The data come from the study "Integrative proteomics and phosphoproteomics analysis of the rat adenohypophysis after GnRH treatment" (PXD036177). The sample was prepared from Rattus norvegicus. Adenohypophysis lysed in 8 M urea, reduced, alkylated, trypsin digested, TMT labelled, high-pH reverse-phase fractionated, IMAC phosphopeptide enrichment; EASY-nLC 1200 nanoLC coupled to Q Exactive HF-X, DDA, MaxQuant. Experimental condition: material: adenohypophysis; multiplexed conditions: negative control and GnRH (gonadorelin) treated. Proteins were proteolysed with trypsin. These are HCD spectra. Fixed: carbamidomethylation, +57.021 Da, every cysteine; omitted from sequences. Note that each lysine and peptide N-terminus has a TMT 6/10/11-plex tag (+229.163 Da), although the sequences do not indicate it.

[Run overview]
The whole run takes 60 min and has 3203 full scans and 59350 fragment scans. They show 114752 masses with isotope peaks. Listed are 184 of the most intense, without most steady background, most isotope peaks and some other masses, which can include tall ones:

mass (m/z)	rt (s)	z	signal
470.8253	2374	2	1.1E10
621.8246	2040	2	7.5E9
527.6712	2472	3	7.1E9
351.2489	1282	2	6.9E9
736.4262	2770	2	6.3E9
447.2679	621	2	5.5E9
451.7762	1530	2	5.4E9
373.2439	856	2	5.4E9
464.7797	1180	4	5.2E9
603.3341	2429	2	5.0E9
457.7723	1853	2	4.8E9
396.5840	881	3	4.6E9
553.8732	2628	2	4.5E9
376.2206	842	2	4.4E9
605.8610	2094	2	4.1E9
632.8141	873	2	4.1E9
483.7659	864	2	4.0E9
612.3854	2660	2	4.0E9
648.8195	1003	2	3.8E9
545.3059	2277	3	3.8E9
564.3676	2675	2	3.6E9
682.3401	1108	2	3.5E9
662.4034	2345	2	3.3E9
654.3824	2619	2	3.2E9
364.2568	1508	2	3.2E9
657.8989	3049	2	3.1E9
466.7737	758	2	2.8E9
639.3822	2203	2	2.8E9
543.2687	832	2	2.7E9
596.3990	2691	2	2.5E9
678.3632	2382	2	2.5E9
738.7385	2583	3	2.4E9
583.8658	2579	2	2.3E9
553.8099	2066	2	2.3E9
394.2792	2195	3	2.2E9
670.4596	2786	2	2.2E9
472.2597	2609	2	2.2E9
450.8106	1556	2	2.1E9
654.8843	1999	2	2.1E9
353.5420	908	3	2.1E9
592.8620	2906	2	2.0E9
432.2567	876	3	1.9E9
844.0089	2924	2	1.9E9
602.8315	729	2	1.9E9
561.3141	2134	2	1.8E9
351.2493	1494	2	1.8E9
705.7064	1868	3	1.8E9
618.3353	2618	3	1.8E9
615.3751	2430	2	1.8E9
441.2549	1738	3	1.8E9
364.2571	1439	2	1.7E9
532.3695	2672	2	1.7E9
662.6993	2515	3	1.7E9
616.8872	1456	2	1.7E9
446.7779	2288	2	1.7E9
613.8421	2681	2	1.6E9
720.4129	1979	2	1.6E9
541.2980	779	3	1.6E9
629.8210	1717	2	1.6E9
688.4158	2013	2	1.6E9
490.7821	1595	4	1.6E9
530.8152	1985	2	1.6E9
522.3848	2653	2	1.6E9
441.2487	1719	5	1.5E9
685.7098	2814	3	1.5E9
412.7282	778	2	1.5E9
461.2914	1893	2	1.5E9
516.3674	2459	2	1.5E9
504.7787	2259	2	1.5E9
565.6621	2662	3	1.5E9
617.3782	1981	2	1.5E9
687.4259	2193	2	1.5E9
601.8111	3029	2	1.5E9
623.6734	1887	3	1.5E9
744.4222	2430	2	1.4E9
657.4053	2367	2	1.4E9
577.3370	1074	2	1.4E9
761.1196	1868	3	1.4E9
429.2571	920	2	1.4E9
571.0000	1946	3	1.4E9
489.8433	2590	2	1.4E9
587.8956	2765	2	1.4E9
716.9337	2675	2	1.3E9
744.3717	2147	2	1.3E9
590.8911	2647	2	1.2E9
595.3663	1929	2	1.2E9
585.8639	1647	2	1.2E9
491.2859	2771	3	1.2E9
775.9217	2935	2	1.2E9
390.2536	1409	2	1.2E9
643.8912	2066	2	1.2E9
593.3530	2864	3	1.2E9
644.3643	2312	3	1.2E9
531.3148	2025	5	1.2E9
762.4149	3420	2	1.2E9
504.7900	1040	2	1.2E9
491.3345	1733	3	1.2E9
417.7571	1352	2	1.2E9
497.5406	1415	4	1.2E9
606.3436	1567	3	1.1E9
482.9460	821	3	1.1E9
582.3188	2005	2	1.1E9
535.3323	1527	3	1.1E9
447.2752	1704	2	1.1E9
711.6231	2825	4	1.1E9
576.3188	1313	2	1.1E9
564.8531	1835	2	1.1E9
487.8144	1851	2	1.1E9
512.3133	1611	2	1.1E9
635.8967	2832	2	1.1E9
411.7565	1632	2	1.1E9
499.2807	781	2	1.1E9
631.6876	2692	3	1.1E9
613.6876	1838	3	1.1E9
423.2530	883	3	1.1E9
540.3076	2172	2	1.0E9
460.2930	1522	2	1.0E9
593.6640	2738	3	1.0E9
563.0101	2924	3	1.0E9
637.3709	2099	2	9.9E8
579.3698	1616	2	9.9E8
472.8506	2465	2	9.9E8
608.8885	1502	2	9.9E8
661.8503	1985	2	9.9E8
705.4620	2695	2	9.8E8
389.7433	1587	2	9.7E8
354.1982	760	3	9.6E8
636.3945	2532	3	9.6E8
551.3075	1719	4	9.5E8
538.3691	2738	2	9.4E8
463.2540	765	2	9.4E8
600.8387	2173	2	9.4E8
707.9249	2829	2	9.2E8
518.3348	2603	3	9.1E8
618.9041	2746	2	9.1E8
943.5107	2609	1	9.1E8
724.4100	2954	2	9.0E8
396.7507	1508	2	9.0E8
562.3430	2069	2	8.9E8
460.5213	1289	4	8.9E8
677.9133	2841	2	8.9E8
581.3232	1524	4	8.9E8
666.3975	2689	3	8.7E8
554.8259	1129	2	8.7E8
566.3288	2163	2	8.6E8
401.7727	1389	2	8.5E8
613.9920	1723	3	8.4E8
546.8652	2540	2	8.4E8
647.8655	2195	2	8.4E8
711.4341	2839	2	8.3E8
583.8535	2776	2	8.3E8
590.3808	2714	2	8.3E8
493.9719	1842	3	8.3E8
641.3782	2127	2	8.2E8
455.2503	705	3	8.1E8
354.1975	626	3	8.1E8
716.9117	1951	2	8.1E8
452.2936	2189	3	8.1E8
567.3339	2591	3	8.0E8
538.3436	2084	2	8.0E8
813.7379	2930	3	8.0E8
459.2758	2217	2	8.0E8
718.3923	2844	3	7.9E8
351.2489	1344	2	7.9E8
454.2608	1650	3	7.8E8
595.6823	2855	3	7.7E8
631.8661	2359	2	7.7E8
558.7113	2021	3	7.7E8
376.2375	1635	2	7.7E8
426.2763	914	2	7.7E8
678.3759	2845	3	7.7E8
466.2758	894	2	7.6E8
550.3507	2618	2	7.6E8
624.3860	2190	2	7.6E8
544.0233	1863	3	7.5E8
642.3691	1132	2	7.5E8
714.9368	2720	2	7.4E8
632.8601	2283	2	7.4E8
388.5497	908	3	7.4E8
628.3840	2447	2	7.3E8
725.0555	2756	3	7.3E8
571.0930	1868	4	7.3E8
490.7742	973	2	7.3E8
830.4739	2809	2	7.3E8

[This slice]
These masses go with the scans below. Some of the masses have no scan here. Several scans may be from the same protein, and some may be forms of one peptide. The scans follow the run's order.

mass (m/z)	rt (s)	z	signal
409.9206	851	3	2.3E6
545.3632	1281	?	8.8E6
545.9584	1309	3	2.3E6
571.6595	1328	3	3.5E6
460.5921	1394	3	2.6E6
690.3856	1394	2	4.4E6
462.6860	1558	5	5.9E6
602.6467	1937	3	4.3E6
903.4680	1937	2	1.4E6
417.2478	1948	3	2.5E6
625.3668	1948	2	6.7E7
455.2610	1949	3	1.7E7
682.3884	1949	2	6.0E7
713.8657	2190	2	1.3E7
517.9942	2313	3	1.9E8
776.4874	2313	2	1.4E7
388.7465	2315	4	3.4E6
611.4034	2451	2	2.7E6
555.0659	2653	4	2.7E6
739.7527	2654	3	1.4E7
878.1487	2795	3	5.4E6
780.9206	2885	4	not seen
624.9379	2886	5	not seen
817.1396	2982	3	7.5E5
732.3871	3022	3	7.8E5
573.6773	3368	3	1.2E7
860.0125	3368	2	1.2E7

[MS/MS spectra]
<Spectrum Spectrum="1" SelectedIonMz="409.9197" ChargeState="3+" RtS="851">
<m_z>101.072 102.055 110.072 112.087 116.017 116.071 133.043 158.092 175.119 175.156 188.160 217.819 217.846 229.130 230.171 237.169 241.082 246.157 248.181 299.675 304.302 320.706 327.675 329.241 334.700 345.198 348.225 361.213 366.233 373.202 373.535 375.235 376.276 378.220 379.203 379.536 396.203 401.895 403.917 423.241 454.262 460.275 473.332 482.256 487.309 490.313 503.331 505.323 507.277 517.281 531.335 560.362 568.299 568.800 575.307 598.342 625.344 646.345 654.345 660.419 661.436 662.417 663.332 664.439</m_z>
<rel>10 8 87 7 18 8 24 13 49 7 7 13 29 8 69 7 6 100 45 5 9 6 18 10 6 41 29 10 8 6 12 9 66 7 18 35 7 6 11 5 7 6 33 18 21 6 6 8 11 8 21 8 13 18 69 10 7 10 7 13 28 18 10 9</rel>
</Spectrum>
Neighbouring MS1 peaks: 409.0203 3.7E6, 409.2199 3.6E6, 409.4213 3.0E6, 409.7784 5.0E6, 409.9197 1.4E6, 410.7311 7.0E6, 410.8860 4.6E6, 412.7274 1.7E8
Possible identities: unassigned

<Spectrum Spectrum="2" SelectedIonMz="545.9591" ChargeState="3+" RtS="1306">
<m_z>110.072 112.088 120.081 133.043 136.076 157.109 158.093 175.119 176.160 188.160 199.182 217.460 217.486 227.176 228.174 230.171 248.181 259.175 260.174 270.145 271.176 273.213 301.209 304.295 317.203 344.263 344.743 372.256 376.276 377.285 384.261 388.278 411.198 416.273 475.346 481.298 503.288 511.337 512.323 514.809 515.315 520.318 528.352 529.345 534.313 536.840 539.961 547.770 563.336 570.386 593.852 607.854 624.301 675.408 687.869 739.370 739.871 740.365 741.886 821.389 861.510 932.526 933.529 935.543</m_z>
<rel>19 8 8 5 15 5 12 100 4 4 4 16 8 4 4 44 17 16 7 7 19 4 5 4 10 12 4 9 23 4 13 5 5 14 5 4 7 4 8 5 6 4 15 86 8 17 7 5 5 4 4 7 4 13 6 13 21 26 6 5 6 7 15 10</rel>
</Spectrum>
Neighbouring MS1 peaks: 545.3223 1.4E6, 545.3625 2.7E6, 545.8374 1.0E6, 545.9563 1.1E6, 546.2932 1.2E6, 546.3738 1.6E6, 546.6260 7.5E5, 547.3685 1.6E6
Possible identities:
- KTYSEFCSR	secure, 98%
Protein: Rho guanine nucleotide exchange factor 2 (Arhgef2, Q5FVC2)
Explained peaks:
175.12: y1 +R
344.74: b2++ +KT
534.31: b5++ +YSE
607.85: b6++ +F
687.87: b7++ +C
157.11: y1-H2O
158.09: y1-NH3
539.96: precursor-H2O+++
112.09: immonium R-NH3
120.08: immonium F
133.04: immonium C(cam)
136.08: immonium Y
230.17: whole tag

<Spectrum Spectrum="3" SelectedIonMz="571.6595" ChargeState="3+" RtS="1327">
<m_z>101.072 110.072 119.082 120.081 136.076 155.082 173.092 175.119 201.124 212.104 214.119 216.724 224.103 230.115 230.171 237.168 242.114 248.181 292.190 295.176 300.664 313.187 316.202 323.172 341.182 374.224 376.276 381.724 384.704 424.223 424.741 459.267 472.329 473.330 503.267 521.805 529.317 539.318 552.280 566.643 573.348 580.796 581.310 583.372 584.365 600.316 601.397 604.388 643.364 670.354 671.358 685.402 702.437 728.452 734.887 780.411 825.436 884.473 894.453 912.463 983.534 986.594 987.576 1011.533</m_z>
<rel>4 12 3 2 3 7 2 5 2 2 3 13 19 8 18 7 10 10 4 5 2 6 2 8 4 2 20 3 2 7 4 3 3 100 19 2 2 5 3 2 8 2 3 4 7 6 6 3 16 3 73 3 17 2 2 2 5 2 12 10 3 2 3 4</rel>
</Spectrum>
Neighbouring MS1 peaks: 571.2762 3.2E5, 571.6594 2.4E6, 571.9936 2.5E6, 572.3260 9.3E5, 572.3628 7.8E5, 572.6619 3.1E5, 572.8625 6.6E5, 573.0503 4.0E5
Possible identities:
- NPTEAATAPASPK	probable, 85%
Protein: Neural cell adhesion molecule 1 (Ncam1, A0A8I6ACD2)
Explained peaks:
376.28: y1 +K
473.33: y2 +P
237.17: y2++
316.20: y4++ +AS
728.45: y5 +P
521.81: y9++
671.36: b4
643.36: a4
341.18: ATAP internal
230.17: whole tag

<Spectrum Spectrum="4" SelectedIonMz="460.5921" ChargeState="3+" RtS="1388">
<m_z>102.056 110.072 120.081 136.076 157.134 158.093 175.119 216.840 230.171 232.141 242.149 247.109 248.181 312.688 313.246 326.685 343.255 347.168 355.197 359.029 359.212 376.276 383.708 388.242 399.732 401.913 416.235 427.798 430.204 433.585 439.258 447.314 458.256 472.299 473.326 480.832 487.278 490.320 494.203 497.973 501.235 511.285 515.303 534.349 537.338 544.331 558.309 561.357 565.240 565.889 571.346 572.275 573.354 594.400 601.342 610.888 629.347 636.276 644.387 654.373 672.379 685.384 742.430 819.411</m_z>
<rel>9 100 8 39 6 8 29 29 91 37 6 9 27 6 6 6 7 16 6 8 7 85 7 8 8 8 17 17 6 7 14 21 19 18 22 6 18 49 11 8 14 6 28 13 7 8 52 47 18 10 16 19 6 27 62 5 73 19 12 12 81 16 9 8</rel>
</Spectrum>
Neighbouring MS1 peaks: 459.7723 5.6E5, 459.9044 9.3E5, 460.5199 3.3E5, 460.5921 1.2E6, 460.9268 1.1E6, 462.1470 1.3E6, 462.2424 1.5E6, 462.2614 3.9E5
Possible identities:
- LEEAM(+15.99)ANK	secure, 99%
Protein: Glutathione S-transferase omega-1 (Gsto1, Q9Z339)
Explained peaks:
376.28: y1 +K
490.32: y2 +N
561.36: y3 +A
343.26: b1 +L
472.30: b2 +E
601.34: b3 +E
672.38: b4 +A
819.41: b5 +M(+15.99)
544.33: y3-NH3
654.37: b4-H2O
644.39: a4
439.26: precursor-CH4SO+++
102.06: immonium E
230.17: whole tag

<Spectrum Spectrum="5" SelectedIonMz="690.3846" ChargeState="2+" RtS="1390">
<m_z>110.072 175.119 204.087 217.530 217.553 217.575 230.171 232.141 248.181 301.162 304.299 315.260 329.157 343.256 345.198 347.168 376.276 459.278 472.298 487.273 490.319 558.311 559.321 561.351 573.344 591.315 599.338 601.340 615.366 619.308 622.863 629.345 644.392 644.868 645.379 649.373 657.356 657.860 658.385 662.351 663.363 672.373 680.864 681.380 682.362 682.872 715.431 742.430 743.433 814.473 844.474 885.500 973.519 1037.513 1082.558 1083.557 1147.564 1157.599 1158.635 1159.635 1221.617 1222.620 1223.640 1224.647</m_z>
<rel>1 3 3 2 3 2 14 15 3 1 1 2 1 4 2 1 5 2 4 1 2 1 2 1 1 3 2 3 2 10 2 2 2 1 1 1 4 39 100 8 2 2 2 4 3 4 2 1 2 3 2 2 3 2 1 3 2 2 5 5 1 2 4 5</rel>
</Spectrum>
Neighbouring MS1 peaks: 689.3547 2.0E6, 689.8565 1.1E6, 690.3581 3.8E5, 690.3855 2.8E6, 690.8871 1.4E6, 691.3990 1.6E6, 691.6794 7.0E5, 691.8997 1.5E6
The same neutral mass as scan 4, at another charge and at about the same time. Recurring here: scan 4's b1, b2, b3, b4, y1, y2 and y3.
Possible identities:
- LEEAM(+15.99)ANK	probable, 90%
Protein: Glutathione S-transferase omega-1 (Gsto1, Q9Z339)
Explained peaks:
376.28: y1 +K
490.32: y2 +N
561.35: y3 +A
1037.51: y7
343.26: b1 +L
472.30: b2 +E
601.34: b3 +E
672.37: b4 +A
644.39: y4-CH4SO
715.43: y5-CH4SO
844.47: y6-CH4SO
973.52: y7-CH4SO
315.26: a1
573.34: a3
658.39: precursor-CH4SO++
681.38: precursor-H2O++
230.17: whole tag

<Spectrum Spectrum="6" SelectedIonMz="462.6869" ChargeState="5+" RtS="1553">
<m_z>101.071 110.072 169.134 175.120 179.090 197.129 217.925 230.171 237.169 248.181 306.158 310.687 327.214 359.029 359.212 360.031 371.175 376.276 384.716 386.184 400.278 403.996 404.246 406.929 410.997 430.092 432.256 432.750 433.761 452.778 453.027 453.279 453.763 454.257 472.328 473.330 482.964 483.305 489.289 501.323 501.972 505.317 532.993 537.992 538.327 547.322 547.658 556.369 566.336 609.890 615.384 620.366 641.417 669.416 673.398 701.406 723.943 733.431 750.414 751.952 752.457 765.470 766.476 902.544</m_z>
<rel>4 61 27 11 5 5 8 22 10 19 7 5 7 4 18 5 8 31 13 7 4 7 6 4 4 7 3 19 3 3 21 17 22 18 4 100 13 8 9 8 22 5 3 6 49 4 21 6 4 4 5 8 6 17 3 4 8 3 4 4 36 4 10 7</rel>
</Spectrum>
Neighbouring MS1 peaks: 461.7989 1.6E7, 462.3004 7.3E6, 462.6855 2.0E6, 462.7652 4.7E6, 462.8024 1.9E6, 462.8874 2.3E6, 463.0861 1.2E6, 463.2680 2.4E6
Possible identities: unidentified

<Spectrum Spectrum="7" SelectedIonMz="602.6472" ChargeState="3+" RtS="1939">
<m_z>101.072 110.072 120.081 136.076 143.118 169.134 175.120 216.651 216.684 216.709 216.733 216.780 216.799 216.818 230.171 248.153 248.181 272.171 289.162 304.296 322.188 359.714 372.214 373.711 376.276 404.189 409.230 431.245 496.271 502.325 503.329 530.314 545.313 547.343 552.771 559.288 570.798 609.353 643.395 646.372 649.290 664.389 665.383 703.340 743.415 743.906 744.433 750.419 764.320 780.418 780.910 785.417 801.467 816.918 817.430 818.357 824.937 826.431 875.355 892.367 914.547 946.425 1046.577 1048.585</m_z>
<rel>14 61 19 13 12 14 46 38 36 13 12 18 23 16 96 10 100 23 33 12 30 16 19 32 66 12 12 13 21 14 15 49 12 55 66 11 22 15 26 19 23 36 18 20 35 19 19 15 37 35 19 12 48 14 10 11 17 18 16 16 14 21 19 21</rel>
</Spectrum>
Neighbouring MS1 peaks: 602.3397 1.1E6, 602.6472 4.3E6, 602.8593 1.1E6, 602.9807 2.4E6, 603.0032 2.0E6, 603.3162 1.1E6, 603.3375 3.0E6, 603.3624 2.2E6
Possible identities:
- SNVLTGLQDSSADNR	secure, 99%
Protein: Chromobox 4 (Cbx4, A0A8I6ACN6)
Explained peaks:
175.12: y1 +R
289.16: y2 +N
404.19: y3 +D
649.29: y6 +SSA
764.32: y7 +D
892.37: y8 +Q
431.25: b2 +SN
530.31: b3 +V
643.40: b4 +L
801.47: b6 +TG
914.55: b7 +L
875.36: y8-NH3
502.33: a3
101.07: immonium Q
230.17: whole tag

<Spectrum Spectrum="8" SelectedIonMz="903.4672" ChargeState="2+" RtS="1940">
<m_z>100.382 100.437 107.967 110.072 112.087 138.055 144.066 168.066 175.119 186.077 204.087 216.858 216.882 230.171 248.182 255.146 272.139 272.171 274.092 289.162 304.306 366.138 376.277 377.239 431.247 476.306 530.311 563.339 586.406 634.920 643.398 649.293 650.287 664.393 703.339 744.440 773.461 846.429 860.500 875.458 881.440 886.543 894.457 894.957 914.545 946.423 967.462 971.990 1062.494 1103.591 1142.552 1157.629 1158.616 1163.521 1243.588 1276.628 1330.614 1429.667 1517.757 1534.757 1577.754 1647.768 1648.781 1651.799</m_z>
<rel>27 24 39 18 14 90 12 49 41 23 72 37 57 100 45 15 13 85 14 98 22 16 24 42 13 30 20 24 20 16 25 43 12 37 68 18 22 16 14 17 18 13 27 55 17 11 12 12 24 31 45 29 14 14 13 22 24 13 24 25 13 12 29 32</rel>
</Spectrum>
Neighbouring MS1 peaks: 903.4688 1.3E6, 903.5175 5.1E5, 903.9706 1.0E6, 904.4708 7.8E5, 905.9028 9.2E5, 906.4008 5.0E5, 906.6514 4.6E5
The same neutral mass as scan 7, at another charge and at about the same time. Shared peaks include that scan's b2, b3, b4, b7, y1, y2 and y6.
Possible identities:
- SNVLTGLQDSSADNR	probable, 95%
Protein: Chromobox 4 (Cbx4, A0A8I6ACN6)
Explained peaks:
175.12: y1 +R
289.16: y2 +N
649.29: y6
1062.49: y10
1163.52: y11 +T
1276.63: y12 +L
431.25: b2 +SN
530.31: b3 +V
643.40: b4 +L
744.44: b5 +T
914.55: b7 +GL
1157.63: b9 +QD
1517.76: b13
272.14: y2-NH3
894.46: precursor-H2O++
894.96: precursor-NH3++
112.09: immonium R-NH3
230.17: whole tag
Likely co-fragmented peptide: FVSTPVGADGSSAEPR, charge 2, m/z 903.47; its peaks: y2 272.17, b2 476.31, b3 563.34, y7 703.34, y10 946.42, b9 1103.59, y13 1243.59, b14 1534.76

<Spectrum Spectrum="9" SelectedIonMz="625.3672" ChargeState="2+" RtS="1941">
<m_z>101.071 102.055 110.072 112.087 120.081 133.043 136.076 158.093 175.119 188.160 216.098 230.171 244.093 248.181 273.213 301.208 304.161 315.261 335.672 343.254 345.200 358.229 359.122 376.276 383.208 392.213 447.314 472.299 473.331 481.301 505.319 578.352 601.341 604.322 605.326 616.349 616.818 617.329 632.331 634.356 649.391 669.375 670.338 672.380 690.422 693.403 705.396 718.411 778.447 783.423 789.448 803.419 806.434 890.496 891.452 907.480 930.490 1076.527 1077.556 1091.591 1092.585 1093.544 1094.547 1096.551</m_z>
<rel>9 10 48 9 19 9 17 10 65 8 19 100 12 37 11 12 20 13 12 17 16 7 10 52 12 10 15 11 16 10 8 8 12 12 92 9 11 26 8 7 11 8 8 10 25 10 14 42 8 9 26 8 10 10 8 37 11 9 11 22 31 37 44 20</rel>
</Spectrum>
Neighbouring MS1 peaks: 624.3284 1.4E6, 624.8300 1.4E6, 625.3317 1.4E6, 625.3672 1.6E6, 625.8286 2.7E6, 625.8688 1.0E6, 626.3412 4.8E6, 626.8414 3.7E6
Possible identities:
- LEEAMAK	secure, 99%
Protein: a variant or close relative of Glutathione S-transferase omega-1 (Gsto1, Q9Z339)
Explained peaks:
376.28: y1 +K
447.31: y2 +A
578.35: y3 +M
649.39: y4 +A
907.48: y6 +EE
343.25: b1 +L
472.30: b2 +E
601.34: b3 +E
672.38: b4 +A
803.42: b5 +M
315.26: a1
102.06: immonium E
230.17: whole tag
Likely co-fragmented peptide: DTHSLFFR, charge 2, m/z 626.34; its peaks: y1 175.12, y5 669.38, b4 670.34, b5 783.42, y6 806.43, b6 930.49, b7 1077.56

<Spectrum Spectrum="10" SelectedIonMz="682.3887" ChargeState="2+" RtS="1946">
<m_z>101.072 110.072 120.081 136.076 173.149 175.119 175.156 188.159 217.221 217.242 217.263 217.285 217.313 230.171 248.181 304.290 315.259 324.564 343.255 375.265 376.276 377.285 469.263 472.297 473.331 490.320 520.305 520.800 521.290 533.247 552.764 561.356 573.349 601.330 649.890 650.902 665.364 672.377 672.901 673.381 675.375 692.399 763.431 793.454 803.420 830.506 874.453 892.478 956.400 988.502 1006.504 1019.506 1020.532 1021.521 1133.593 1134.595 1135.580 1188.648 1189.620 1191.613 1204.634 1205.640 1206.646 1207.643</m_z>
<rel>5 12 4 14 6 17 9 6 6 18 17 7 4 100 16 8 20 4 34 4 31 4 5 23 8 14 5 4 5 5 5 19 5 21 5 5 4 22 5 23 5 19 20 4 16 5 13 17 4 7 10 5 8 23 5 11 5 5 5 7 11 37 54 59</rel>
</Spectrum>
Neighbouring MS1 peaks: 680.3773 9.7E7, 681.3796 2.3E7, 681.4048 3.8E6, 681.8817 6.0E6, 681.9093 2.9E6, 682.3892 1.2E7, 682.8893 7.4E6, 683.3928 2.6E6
Relative to scan 4, this peptide measures about 15.99 Da lighter. Shared peaks include scan 4's b1, b2, b4, y1, y2 and y3. Shifted by that mass: that scan's b5 to 803.42.
Possible identities:
- LEEAMANK	secure, 99%
Protein: Glutathione S-transferase omega-1 (Gsto1, Q9Z339)
Explained peaks:
376.28: y1 +K
490.32: y2 +N
561.36: y3 +A
692.40: y4 +M
763.43: y5 +A
892.48: y6 +E
1021.52: y7 +E
343.26: b1 +L
472.30: b2 +E
672.38: b4 +EA
803.42: b5 +M
874.45: b6 +A
988.50: b7 +N
675.38: y4-NH3
315.26: a1
573.35: a3
673.38: precursor-H2O++
230.17: whole tag

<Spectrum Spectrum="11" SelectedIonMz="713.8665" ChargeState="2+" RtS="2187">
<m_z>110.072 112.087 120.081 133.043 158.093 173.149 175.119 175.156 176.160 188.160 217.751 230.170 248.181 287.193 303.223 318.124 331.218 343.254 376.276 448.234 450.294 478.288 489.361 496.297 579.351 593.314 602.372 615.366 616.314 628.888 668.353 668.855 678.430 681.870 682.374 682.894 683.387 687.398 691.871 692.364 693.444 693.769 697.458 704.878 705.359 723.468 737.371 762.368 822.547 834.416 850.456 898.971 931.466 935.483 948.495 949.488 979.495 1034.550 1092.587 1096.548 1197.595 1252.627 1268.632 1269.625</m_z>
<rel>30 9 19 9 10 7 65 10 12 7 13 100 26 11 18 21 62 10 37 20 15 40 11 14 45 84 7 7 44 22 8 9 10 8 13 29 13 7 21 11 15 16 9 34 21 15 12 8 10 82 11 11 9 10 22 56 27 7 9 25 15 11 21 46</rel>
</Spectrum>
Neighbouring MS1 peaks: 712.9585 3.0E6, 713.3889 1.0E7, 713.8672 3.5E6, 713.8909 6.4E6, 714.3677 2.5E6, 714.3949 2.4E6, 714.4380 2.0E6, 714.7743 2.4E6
Possible identities:
- TFN(+0.98)GSIELCR	secure, 99%
Protein: Rho guanine nucleotide exchange factor 2 (Arhgef2, Q5FVC2)
Explained peaks:
175.12: y1 +R
448.23: y3 +LC
834.42: y7
331.22: b1 +T
478.29: b2 +F
593.31: b3 +N(+0.98)
737.37: b5 +GS
850.46: b6 +I
979.50: b7 +E
1092.59: b8 +L
1252.63: b9 +C
158.09: y1-NH3
318.12: y2-NH3
303.22: a1
450.29: a2
705.36: precursor-NH3++
112.09: immonium R-NH3
120.08: immonium F
133.04: immonium C(cam)
230.17: whole tag

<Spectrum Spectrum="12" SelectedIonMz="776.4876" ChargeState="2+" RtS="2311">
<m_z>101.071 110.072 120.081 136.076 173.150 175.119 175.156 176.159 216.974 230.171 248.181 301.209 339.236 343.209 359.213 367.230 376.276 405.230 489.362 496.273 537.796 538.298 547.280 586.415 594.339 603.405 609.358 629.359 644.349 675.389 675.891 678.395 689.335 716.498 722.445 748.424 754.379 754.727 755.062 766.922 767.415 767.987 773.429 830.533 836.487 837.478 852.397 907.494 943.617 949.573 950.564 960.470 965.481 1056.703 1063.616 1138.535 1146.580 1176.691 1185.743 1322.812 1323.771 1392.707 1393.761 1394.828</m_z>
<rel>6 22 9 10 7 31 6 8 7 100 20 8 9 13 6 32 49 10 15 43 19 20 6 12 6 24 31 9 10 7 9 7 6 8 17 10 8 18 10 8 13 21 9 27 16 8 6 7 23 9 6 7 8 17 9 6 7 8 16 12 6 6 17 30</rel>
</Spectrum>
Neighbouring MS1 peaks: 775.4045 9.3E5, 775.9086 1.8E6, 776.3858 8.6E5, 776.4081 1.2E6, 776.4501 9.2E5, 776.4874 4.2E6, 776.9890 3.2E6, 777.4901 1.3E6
Possible identities:
- HEIININLK	secure, 99%
Protein: Glutathione S-transferase omega-1 (Gsto1, Q9Z339) (or a close relative)
Explained peaks:
376.28: y1 +K
489.36: y2 +L
603.41: y3 +N
716.50: y4 +I
830.53: y5 +N
943.62: y6 +I
1056.70: y7 +I
1185.74: y8 +E
367.23: b1 +H
496.27: b2 +E
609.36: b3 +I
722.45: b4 +I
836.49: b5 +N
949.57: b6 +I
1063.62: b7 +N
1176.69: b8 +L
339.24: a1
110.07: immonium H
230.17: whole tag

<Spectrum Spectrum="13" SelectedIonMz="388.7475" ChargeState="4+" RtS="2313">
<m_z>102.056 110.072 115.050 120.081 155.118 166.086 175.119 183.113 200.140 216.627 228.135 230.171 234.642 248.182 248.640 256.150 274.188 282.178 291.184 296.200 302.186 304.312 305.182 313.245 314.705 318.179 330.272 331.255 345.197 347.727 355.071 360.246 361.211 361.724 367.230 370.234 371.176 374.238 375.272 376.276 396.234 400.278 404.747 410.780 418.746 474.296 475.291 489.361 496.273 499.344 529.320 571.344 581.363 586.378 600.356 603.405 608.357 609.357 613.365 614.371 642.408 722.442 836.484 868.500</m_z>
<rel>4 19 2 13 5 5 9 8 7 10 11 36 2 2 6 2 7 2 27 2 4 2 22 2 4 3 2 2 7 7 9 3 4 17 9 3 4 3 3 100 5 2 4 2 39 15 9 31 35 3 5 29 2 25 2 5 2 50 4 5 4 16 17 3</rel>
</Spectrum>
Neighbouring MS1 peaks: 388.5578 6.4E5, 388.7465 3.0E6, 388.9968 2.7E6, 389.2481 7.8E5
The same neutral mass as scan 12, at another charge and at about the same time. Recurring here: scan 12's b1, b2, b3, b4, b5, y1, y2 and y3.
Possible identities:
- HEIININLK	secure, 99%
Protein: Glutathione S-transferase omega-1 (Gsto1, Q9Z339) (or a close relative)
Explained peaks:
376.28: y1 +K
489.36: y2 +L
603.41: y3 +N
367.23: b1 +H
496.27: b2 +E
248.64: b2++
609.36: b3 +I
305.18: b3++
722.44: b4 +I
361.72: b4++
836.48: b5 +N
418.75: b5++
475.29: b6++ +I
586.38: y3-NH3
581.36: a3
200.14: IN-CO internal
228.14: IN internal
102.06: immonium E
110.07: immonium H
230.17: whole tag

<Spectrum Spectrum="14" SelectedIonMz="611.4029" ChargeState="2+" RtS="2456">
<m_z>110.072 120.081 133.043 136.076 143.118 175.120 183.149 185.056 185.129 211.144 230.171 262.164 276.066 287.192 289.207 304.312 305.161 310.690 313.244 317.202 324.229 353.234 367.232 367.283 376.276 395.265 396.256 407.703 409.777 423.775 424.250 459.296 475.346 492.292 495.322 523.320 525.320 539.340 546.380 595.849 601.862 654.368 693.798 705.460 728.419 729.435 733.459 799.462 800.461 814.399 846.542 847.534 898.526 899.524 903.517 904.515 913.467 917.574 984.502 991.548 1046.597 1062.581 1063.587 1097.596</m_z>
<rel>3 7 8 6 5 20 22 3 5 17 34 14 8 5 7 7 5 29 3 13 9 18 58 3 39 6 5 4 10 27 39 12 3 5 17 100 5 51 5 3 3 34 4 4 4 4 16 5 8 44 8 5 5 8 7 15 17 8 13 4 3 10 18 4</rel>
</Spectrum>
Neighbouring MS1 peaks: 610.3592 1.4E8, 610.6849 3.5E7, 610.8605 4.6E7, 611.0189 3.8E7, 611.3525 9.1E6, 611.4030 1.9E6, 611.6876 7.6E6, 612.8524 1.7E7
Possible identities: not identified
Part of the spectrum fits: GHVPLLAVCDYK, charge 3, m/z 610.68; its peaks: y1 376.28, b2 424.25, b3 523.32, y2 539.34, y3 654.37, b5 733.46, y4 814.40, b6 846.54, y5 913.47, b7 917.57, y6 984.50

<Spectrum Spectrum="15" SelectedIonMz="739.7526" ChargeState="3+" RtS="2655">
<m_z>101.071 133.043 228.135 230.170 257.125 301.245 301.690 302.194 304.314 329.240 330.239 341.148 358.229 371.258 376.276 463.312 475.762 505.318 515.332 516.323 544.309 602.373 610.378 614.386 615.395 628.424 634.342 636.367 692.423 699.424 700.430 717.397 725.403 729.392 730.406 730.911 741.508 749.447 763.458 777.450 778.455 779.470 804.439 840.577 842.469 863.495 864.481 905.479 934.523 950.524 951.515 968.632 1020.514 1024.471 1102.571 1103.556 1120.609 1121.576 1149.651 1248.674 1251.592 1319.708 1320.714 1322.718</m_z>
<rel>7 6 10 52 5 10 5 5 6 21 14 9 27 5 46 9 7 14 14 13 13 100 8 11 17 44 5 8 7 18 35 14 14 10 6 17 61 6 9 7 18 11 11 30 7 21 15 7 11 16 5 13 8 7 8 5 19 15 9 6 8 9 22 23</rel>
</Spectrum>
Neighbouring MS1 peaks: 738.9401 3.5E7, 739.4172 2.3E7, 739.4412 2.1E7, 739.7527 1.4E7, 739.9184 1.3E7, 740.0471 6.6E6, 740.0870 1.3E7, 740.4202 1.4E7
Possible identities:
- VSVLIVQQTDTSDPEK	secure, 99%
Protein: Ran GTPase-activating protein 1 (Rangap1, A0A0G2K5R3)
Explained peaks:
376.28: y1 +K
505.32: y2 +E
602.37: y3 +P
301.69: y3++
717.40: y4 +D
804.44: y5 +S
905.48: y6 +T
1020.51: y7 +D
329.24: b1 +V
628.42: b4 +SVL
741.51: b5 +I
840.58: b6 +V
968.63: b7 +Q
1103.56: y8-H2O
301.25: a1
228.14: VQ internal
257.13: QQ internal
101.07: immonium Q
230.17: whole tag

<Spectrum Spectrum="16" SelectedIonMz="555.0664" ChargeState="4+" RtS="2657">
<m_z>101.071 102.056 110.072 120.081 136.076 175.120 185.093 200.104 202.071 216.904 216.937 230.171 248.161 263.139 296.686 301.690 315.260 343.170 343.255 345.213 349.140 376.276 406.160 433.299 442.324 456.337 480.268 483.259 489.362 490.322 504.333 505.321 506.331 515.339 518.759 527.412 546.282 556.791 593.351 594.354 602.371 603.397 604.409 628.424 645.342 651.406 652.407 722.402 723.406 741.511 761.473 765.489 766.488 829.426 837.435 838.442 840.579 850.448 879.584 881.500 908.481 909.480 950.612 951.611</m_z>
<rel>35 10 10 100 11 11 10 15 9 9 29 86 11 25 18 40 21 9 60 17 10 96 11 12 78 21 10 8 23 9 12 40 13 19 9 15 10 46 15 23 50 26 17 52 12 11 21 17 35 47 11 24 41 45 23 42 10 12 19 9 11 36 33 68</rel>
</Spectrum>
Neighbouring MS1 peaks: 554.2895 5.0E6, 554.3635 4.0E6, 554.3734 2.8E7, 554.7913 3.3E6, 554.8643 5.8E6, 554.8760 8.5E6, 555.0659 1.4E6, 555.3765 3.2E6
The same neutral mass as scan 15, in a different charge state and at about the same time. Recurring here: scan 15's b4, b5, b6, y1, y2, y3 and y3++.
Possible identities:
- VSVLIVQQTDTSDPEK	probable, 90%
Protein: Ran GTPase-activating protein 1 (Rangap1, A0A0G2K5R3)
Explained peaks:
376.28: y1 +K
505.32: y2 +E
602.37: y3 +P
301.69: y3++
515.34: b3 +VSV
628.42: b4 +L
741.51: b5 +I
840.58: b6 +V
951.61: b7-NH3
101.07: immonium Q
102.06: immonium E
230.17: whole tag

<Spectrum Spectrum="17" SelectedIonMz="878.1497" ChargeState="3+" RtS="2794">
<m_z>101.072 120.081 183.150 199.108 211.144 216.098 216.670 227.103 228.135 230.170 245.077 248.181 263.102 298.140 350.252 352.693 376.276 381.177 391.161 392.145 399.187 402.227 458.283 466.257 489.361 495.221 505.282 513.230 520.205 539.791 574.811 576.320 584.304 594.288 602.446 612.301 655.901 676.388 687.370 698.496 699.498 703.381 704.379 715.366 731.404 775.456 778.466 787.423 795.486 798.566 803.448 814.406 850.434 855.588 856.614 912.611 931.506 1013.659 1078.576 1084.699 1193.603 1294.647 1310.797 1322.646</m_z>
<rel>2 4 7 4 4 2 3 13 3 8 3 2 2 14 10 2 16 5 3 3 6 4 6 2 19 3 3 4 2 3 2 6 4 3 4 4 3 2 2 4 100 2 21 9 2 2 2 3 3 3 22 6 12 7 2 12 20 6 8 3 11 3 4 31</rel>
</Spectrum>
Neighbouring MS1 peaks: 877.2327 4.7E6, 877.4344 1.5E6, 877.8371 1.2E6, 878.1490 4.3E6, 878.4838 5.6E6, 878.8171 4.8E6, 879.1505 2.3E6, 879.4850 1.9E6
Possible identities:
- SSTAQVQFDEPEATGGVPILK	secure, 99%
Protein: Neural cell adhesion molecule 1 (Ncam1, A0A8I6ACD2)
Explained peaks:
376.28: y1 +K
489.36: y2 +L
602.45: y3 +I
699.50: y4 +P
350.25: y4++
798.57: y5 +V
855.59: y6 +G
912.61: y7 +G
1013.66: y8 +T
1084.70: y9 +A
1310.80: y11 +PE
655.90: y11++
505.28: b3 +SST
576.32: b4 +A
704.38: b5 +Q
803.45: b6 +V
931.51: b7 +Q
1078.58: b8 +F
1193.60: b9 +D
1322.65: b10 +E
676.39: a5
775.46: a6
1294.65: a10
183.15: PI-CO internal
199.11: EP-CO internal
211.14: PI internal
216.10: TGG internal
227.10: EP internal
228.14: QV internal
245.08: DE internal
263.10: FD internal
298.14: PEA internal
391.16: QFD internal
392.15: FDE internal
399.19: PEAT internal
513.23: PEATGG internal
520.21: QFDE internal
101.07: immonium Q
120.08: immonium F
230.17: whole tag

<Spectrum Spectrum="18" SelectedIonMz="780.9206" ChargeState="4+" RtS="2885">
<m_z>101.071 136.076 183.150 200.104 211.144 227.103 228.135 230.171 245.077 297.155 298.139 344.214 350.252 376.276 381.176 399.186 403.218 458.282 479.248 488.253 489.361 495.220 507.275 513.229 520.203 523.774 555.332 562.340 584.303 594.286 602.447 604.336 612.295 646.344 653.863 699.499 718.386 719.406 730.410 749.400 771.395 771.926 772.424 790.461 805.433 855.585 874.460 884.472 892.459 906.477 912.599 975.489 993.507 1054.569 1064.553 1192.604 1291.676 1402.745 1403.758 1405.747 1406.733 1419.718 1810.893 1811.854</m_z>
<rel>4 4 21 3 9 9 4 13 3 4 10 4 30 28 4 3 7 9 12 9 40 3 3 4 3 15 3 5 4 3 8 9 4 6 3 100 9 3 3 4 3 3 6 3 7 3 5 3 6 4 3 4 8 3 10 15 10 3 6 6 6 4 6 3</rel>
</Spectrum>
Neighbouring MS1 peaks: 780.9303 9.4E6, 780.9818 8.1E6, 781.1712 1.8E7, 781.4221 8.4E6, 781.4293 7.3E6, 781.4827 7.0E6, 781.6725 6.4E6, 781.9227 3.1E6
Against scan 17, the neutral mass is about 488.23 Da heavier. Recurring here: scan 17's y1, y2, y3, y4, y4++, y6 and y7. Shifted by that mass: scan 17's b3 to 993.51 (b7 here), b4 to 1064.55 (b8 here), b5 to 1192.60 (b9 here), b6 to 1291.68 (b10 here), b7 to 1419.72 (b11 here).
Possible identities:
- VEPYSSTAQVQFDEPEATGGVPILK	secure, 99%
Protein: Neural cell adhesion molecule 1 (Ncam1, A0A8I6ACD2)
Explained peaks:
376.28: y1 +K
489.36: y2 +L
602.45: y3 +I
699.50: y4 +P
350.25: y4++
855.59: y6 +GV
912.60: y7 +G
458.28: b2 +VE
555.33: b3 +P
718.39: b4 +Y
805.43: b5 +S
892.46: b6 +S
993.51: b7 +T
1064.55: b8 +A
1192.60: b9 +Q
1291.68: b10 +V
1419.72: b11 +Q
1810.89: b14 +FDE
906.48: y15-H2O++
874.46: b6-H2O
975.49: b7-H2O
183.15: PI-CO internal
200.10: AQ internal
211.14: PI internal
227.10: EP internal
228.14: QV internal
245.08: DE internal
298.14: PEA internal
399.19: PEAT internal
513.23: PEATGG internal
520.20: QFDE internal
101.07: immonium Q
136.08: immonium Y
230.17: whole tag

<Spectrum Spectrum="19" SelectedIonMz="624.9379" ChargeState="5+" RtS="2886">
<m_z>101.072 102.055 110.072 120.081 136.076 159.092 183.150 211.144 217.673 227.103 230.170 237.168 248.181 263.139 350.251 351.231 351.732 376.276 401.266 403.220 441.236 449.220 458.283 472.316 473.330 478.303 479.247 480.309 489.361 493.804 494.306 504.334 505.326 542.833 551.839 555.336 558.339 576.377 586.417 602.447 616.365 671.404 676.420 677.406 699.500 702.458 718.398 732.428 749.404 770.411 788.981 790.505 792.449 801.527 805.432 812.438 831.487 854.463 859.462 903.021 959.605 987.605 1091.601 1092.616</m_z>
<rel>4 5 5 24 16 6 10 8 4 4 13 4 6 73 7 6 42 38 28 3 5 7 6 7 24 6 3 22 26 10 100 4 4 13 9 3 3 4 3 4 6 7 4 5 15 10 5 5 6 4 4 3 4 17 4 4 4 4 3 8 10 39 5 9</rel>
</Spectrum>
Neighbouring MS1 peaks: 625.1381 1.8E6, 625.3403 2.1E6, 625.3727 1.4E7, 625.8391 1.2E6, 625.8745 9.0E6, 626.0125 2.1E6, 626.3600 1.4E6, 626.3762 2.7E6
The same neutral mass as scan 18, in a different charge state and at about the same time. Recurring here: scan 18's b3, b4, b5, y1, y2, y3, y4 and y4++.
Possible identities:
- VEPYSSTAQVQFDEPEATGGVPILK	probable, 90%
Protein: Neural cell adhesion molecule 1 (Ncam1, A0A8I6ACD2)
Explained peaks:
376.28: y1 +K
489.36: y2 +L
602.45: y3 +I
699.50: y4 +P
350.25: y4++
458.28: b2 +VE
555.34: b3 +P
718.40: b4 +Y
805.43: b5 +S
101.07: immonium Q
102.06: immonium E
120.08: immonium F
136.08: immonium Y
230.17: whole tag

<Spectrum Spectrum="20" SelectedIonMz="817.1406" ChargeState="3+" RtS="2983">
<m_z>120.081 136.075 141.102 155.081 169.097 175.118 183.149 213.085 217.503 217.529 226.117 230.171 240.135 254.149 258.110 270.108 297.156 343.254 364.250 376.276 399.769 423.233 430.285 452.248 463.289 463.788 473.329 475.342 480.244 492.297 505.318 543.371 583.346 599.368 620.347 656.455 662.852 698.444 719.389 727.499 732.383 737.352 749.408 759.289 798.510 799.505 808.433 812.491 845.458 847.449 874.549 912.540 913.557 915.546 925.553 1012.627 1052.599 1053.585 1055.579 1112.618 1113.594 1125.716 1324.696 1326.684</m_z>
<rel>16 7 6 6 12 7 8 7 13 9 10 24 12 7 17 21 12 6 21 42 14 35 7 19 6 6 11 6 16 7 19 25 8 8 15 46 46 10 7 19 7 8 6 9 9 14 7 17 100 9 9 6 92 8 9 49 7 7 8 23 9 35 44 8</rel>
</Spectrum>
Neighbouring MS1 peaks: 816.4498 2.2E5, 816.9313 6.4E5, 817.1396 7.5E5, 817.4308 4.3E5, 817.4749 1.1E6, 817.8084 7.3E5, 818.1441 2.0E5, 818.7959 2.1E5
Possible identities:
- TVLIAADVLPDGPLPQDEK	secure, 99%
Protein: Coiled-coil domain-containing protein 134 (Ccdc134, Q5M862)
Explained peaks:
376.28: y1 +K
505.32: y2 +E
620.35: y3 +D
845.46: y5 +PQ
423.23: y5++
1112.62: y8 +GPL
1324.70: y10 +PD
662.85: y10++
719.39: y11++ +L
430.29: b2 +TV
543.37: b3 +L
656.46: b4 +I
727.50: b5 +A
913.56: b7 +AD
1012.63: b8 +V
1125.72: b9 +L
155.08: GP internal
213.09: PD internal
226.12: PQ internal
258.11: AAD internal
270.11: PDG internal
480.24: PDGPL internal
230.17: whole tag

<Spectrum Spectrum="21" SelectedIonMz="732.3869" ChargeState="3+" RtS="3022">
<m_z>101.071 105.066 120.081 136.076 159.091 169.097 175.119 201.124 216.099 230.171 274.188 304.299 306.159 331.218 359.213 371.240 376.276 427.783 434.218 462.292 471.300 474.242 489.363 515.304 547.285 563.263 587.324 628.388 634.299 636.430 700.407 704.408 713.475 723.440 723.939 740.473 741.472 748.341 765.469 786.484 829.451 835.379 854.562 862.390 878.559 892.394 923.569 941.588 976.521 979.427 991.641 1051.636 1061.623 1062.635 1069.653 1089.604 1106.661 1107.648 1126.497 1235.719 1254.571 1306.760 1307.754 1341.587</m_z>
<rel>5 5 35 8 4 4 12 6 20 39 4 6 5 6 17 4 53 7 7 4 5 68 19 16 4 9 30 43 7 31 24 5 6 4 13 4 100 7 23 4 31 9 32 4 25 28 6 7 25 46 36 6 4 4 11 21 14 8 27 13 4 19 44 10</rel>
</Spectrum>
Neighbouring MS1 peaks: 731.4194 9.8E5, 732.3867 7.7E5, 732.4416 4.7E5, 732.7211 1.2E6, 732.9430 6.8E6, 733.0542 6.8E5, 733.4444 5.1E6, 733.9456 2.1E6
Possible identities:
- LGDLLISQFSGSNAEQMR	secure, 99%
Protein: Rho guanine nucleotide exchange factor 2 (Arhgef2, Q5FVC2)
Explained peaks:
175.12: y1 +R
306.16: y2 +M
434.22: y3 +Q
563.26: y4 +E
634.30: y5 +A
748.34: y6 +N
835.38: y7 +S
892.39: y8 +G
979.43: y9 +S
1126.50: y10 +F
1341.59: y12 +SQ
515.30: b3 +LGD
628.39: b4 +L
741.47: b5 +L
854.56: b6 +I
941.59: b7 +S
1069.65: b8 +Q
923.57: b7-H2O
1051.64: b8-H2O
713.48: a5
101.07: immonium Q
120.08: immonium F
230.17: whole tag
Likely co-fragmented peptide: EDILEFIK, charge 2, m/z 732.94; its peaks: y1 376.28, b2 474.24, y2 489.36, b3 587.32, y3 636.43, b4 700.41, y4 765.47, b5 829.45, y5 878.56, b6 976.52, y6 991.64, b7 1089.60, y7 1106.66

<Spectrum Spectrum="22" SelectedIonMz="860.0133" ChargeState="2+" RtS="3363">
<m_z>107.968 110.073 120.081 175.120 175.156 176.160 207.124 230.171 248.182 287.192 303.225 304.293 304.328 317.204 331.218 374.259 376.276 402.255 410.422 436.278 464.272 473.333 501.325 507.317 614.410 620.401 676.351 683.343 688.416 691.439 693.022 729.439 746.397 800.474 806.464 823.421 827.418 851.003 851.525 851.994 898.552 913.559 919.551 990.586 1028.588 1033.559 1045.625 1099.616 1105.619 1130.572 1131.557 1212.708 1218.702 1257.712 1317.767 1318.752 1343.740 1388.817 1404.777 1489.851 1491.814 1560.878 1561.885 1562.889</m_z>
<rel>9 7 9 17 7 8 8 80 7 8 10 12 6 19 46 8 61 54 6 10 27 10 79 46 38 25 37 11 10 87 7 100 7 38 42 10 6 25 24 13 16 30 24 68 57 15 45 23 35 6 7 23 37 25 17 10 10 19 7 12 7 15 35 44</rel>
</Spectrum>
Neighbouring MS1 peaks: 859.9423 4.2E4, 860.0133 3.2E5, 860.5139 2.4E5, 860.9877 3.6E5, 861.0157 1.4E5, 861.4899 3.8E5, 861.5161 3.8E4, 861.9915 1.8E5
Possible identities:
- TAVLDAIDALMK	secure, 99%
Protein: Ran GTPase-activating protein 1 (Rangap1, A0A0G2K5R3)
Explained peaks:
376.28: y1 +K
507.32: y2 +M
620.40: y3 +L
691.44: y4 +A
806.46: y5 +D
919.55: y6 +I
990.59: y7 +A
1105.62: y8 +D
1218.70: y9 +L
1317.77: y10 +V
1388.82: y11 +A
331.22: b1 +T
402.26: b2 +A
501.33: b3 +V
614.41: b4 +L
729.44: b5 +D
800.47: b6 +A
913.56: b7 +I
1028.59: b8 +D
1099.62: b9 +A
1212.71: b10 +L
1343.74: b11 +M
303.23: a1
374.26: a2
473.33: a3
851.00: precursor-H2O++
230.17: whole tag
Likely co-fragmented peptide: SFPDFPIPGVLFR, charge 2, m/z 860.99; its peaks: y1 175.12, b2 464.27, b4 676.35, y6 688.42, b5 823.42, y8 898.55, b7 1033.56, y9 1045.63, y12 1404.78

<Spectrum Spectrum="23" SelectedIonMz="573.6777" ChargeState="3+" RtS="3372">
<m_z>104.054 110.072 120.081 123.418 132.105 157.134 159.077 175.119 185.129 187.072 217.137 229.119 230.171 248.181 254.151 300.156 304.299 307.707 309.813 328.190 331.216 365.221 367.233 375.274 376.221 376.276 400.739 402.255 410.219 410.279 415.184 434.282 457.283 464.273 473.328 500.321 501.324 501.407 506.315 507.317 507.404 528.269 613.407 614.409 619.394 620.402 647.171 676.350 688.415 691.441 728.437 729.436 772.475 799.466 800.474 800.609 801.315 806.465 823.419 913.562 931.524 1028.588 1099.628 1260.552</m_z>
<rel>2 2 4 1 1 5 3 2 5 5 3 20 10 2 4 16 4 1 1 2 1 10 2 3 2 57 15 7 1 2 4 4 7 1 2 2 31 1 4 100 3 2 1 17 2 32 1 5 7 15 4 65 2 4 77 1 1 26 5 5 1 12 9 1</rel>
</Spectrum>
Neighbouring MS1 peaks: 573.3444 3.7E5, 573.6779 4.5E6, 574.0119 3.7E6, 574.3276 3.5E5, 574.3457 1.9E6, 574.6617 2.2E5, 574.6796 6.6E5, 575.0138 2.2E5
Same neutral mass as scan 22, at another charge and at about the same time. The peaks in common include scan 22's b7, b8, b9, y1, y2, y3, y4 and y5.
Possible identities:
- TAVLDAIDALMK	secure, 99%
Protein: Ran GTPase-activating protein 1 (Rangap1, A0A0G2K5R3)
Explained peaks:
376.28: y1 +K
507.32: y2 +M
620.40: y3 +L
691.44: y4 +A
806.47: y5 +D
331.22: b1 +T
402.26: b2 +A
501.32: b3 +V
614.41: b4 +L
729.44: b5 +D
800.47: b6 +A
913.56: b7 +I
1028.59: b8 +D
1099.63: b9 +A
473.33: a3
772.48: a6
157.13: AI-CO internal
159.08: DA-CO internal
185.13: AI internal
187.07: DA internal
229.12: LD internal
300.16: LDA internal
328.19: VLD internal
415.18: DAID internal
104.05: immonium M
230.17: whole tag

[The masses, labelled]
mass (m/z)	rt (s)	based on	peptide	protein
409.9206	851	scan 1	unassigned	-
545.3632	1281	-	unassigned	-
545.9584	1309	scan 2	KTYSEFCSR	Arhgef2
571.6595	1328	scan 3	NPTEAATAPASPK	Ncam1
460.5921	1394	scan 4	LEEAM(+15.99)ANK	Gsto1
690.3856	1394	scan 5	LEEAM(+15.99)ANK	Gsto1
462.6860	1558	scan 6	unassigned	-
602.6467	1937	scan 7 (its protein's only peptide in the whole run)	SNVLTGLQDSSADNR	Cbx4 (rests on one peptide)
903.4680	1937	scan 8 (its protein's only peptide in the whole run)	SNVLTGLQDSSADNR	Cbx4 (rests on one peptide)
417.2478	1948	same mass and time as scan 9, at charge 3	LEEAMAK	a variant or close relative of Gsto1
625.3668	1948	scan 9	LEEAMAK	a variant or close relative of Gsto1
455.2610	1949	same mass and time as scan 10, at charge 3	LEEAMANK	Gsto1
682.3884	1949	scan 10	LEEAMANK	Gsto1
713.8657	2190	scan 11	TFN(+0.98)GSIELCR	Arhgef2
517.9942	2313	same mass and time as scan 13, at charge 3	HEIININLK	Gsto1 (or a close relative)
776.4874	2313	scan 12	HEIININLK	Gsto1 (or a close relative)
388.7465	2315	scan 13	HEIININLK	Gsto1 (or a close relative)
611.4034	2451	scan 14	unassigned	-
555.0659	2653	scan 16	VSVLIVQQTDTSDPEK	Rangap1
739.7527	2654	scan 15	VSVLIVQQTDTSDPEK	Rangap1
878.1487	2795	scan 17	SSTAQVQFDEPEATGGVPILK	Ncam1
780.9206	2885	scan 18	VEPYSSTAQVQFDEPEATGGVPILK	Ncam1
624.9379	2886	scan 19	VEPYSSTAQVQFDEPEATGGVPILK	Ncam1
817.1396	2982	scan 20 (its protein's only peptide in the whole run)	TVLIAADVLPDGPLPQDEK	Ccdc134 (rests on one peptide)
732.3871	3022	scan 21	LGDLLISQFSGSNAEQMR	Arhgef2
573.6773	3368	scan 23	TAVLDAIDALMK	Rangap1
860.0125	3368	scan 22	TAVLDAIDALMK	Rangap1

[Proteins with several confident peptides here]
- Scans 2, 11 and 21: 3 peptides of Rho guanine nucleotide exchange factor 2 (Arhgef2, Q5FVC2). These scans cover residues 319-345 and 706-715 of its 985 residues.
- Scans 3, 17, 18 and 19: 3 peptides of Neural cell adhesion molecule 1 (Ncam1, A0A8I6ACD2). These scans cover residues 509-533 and 996-1008 of its 1119 residues.
- Scans 4, 5, 9, 10, 12 and 13: 3 peptides of Glutathione S-transferase omega-1 (Gsto1, Q9Z339) or of its close relatives.
- Scans 15, 16, 22 and 23: 2 peptides of Ran GTPase-activating protein 1 (Rangap1, A0A0G2K5R3). These scans cover residues 500-515 and 535-546 of its 634 residues.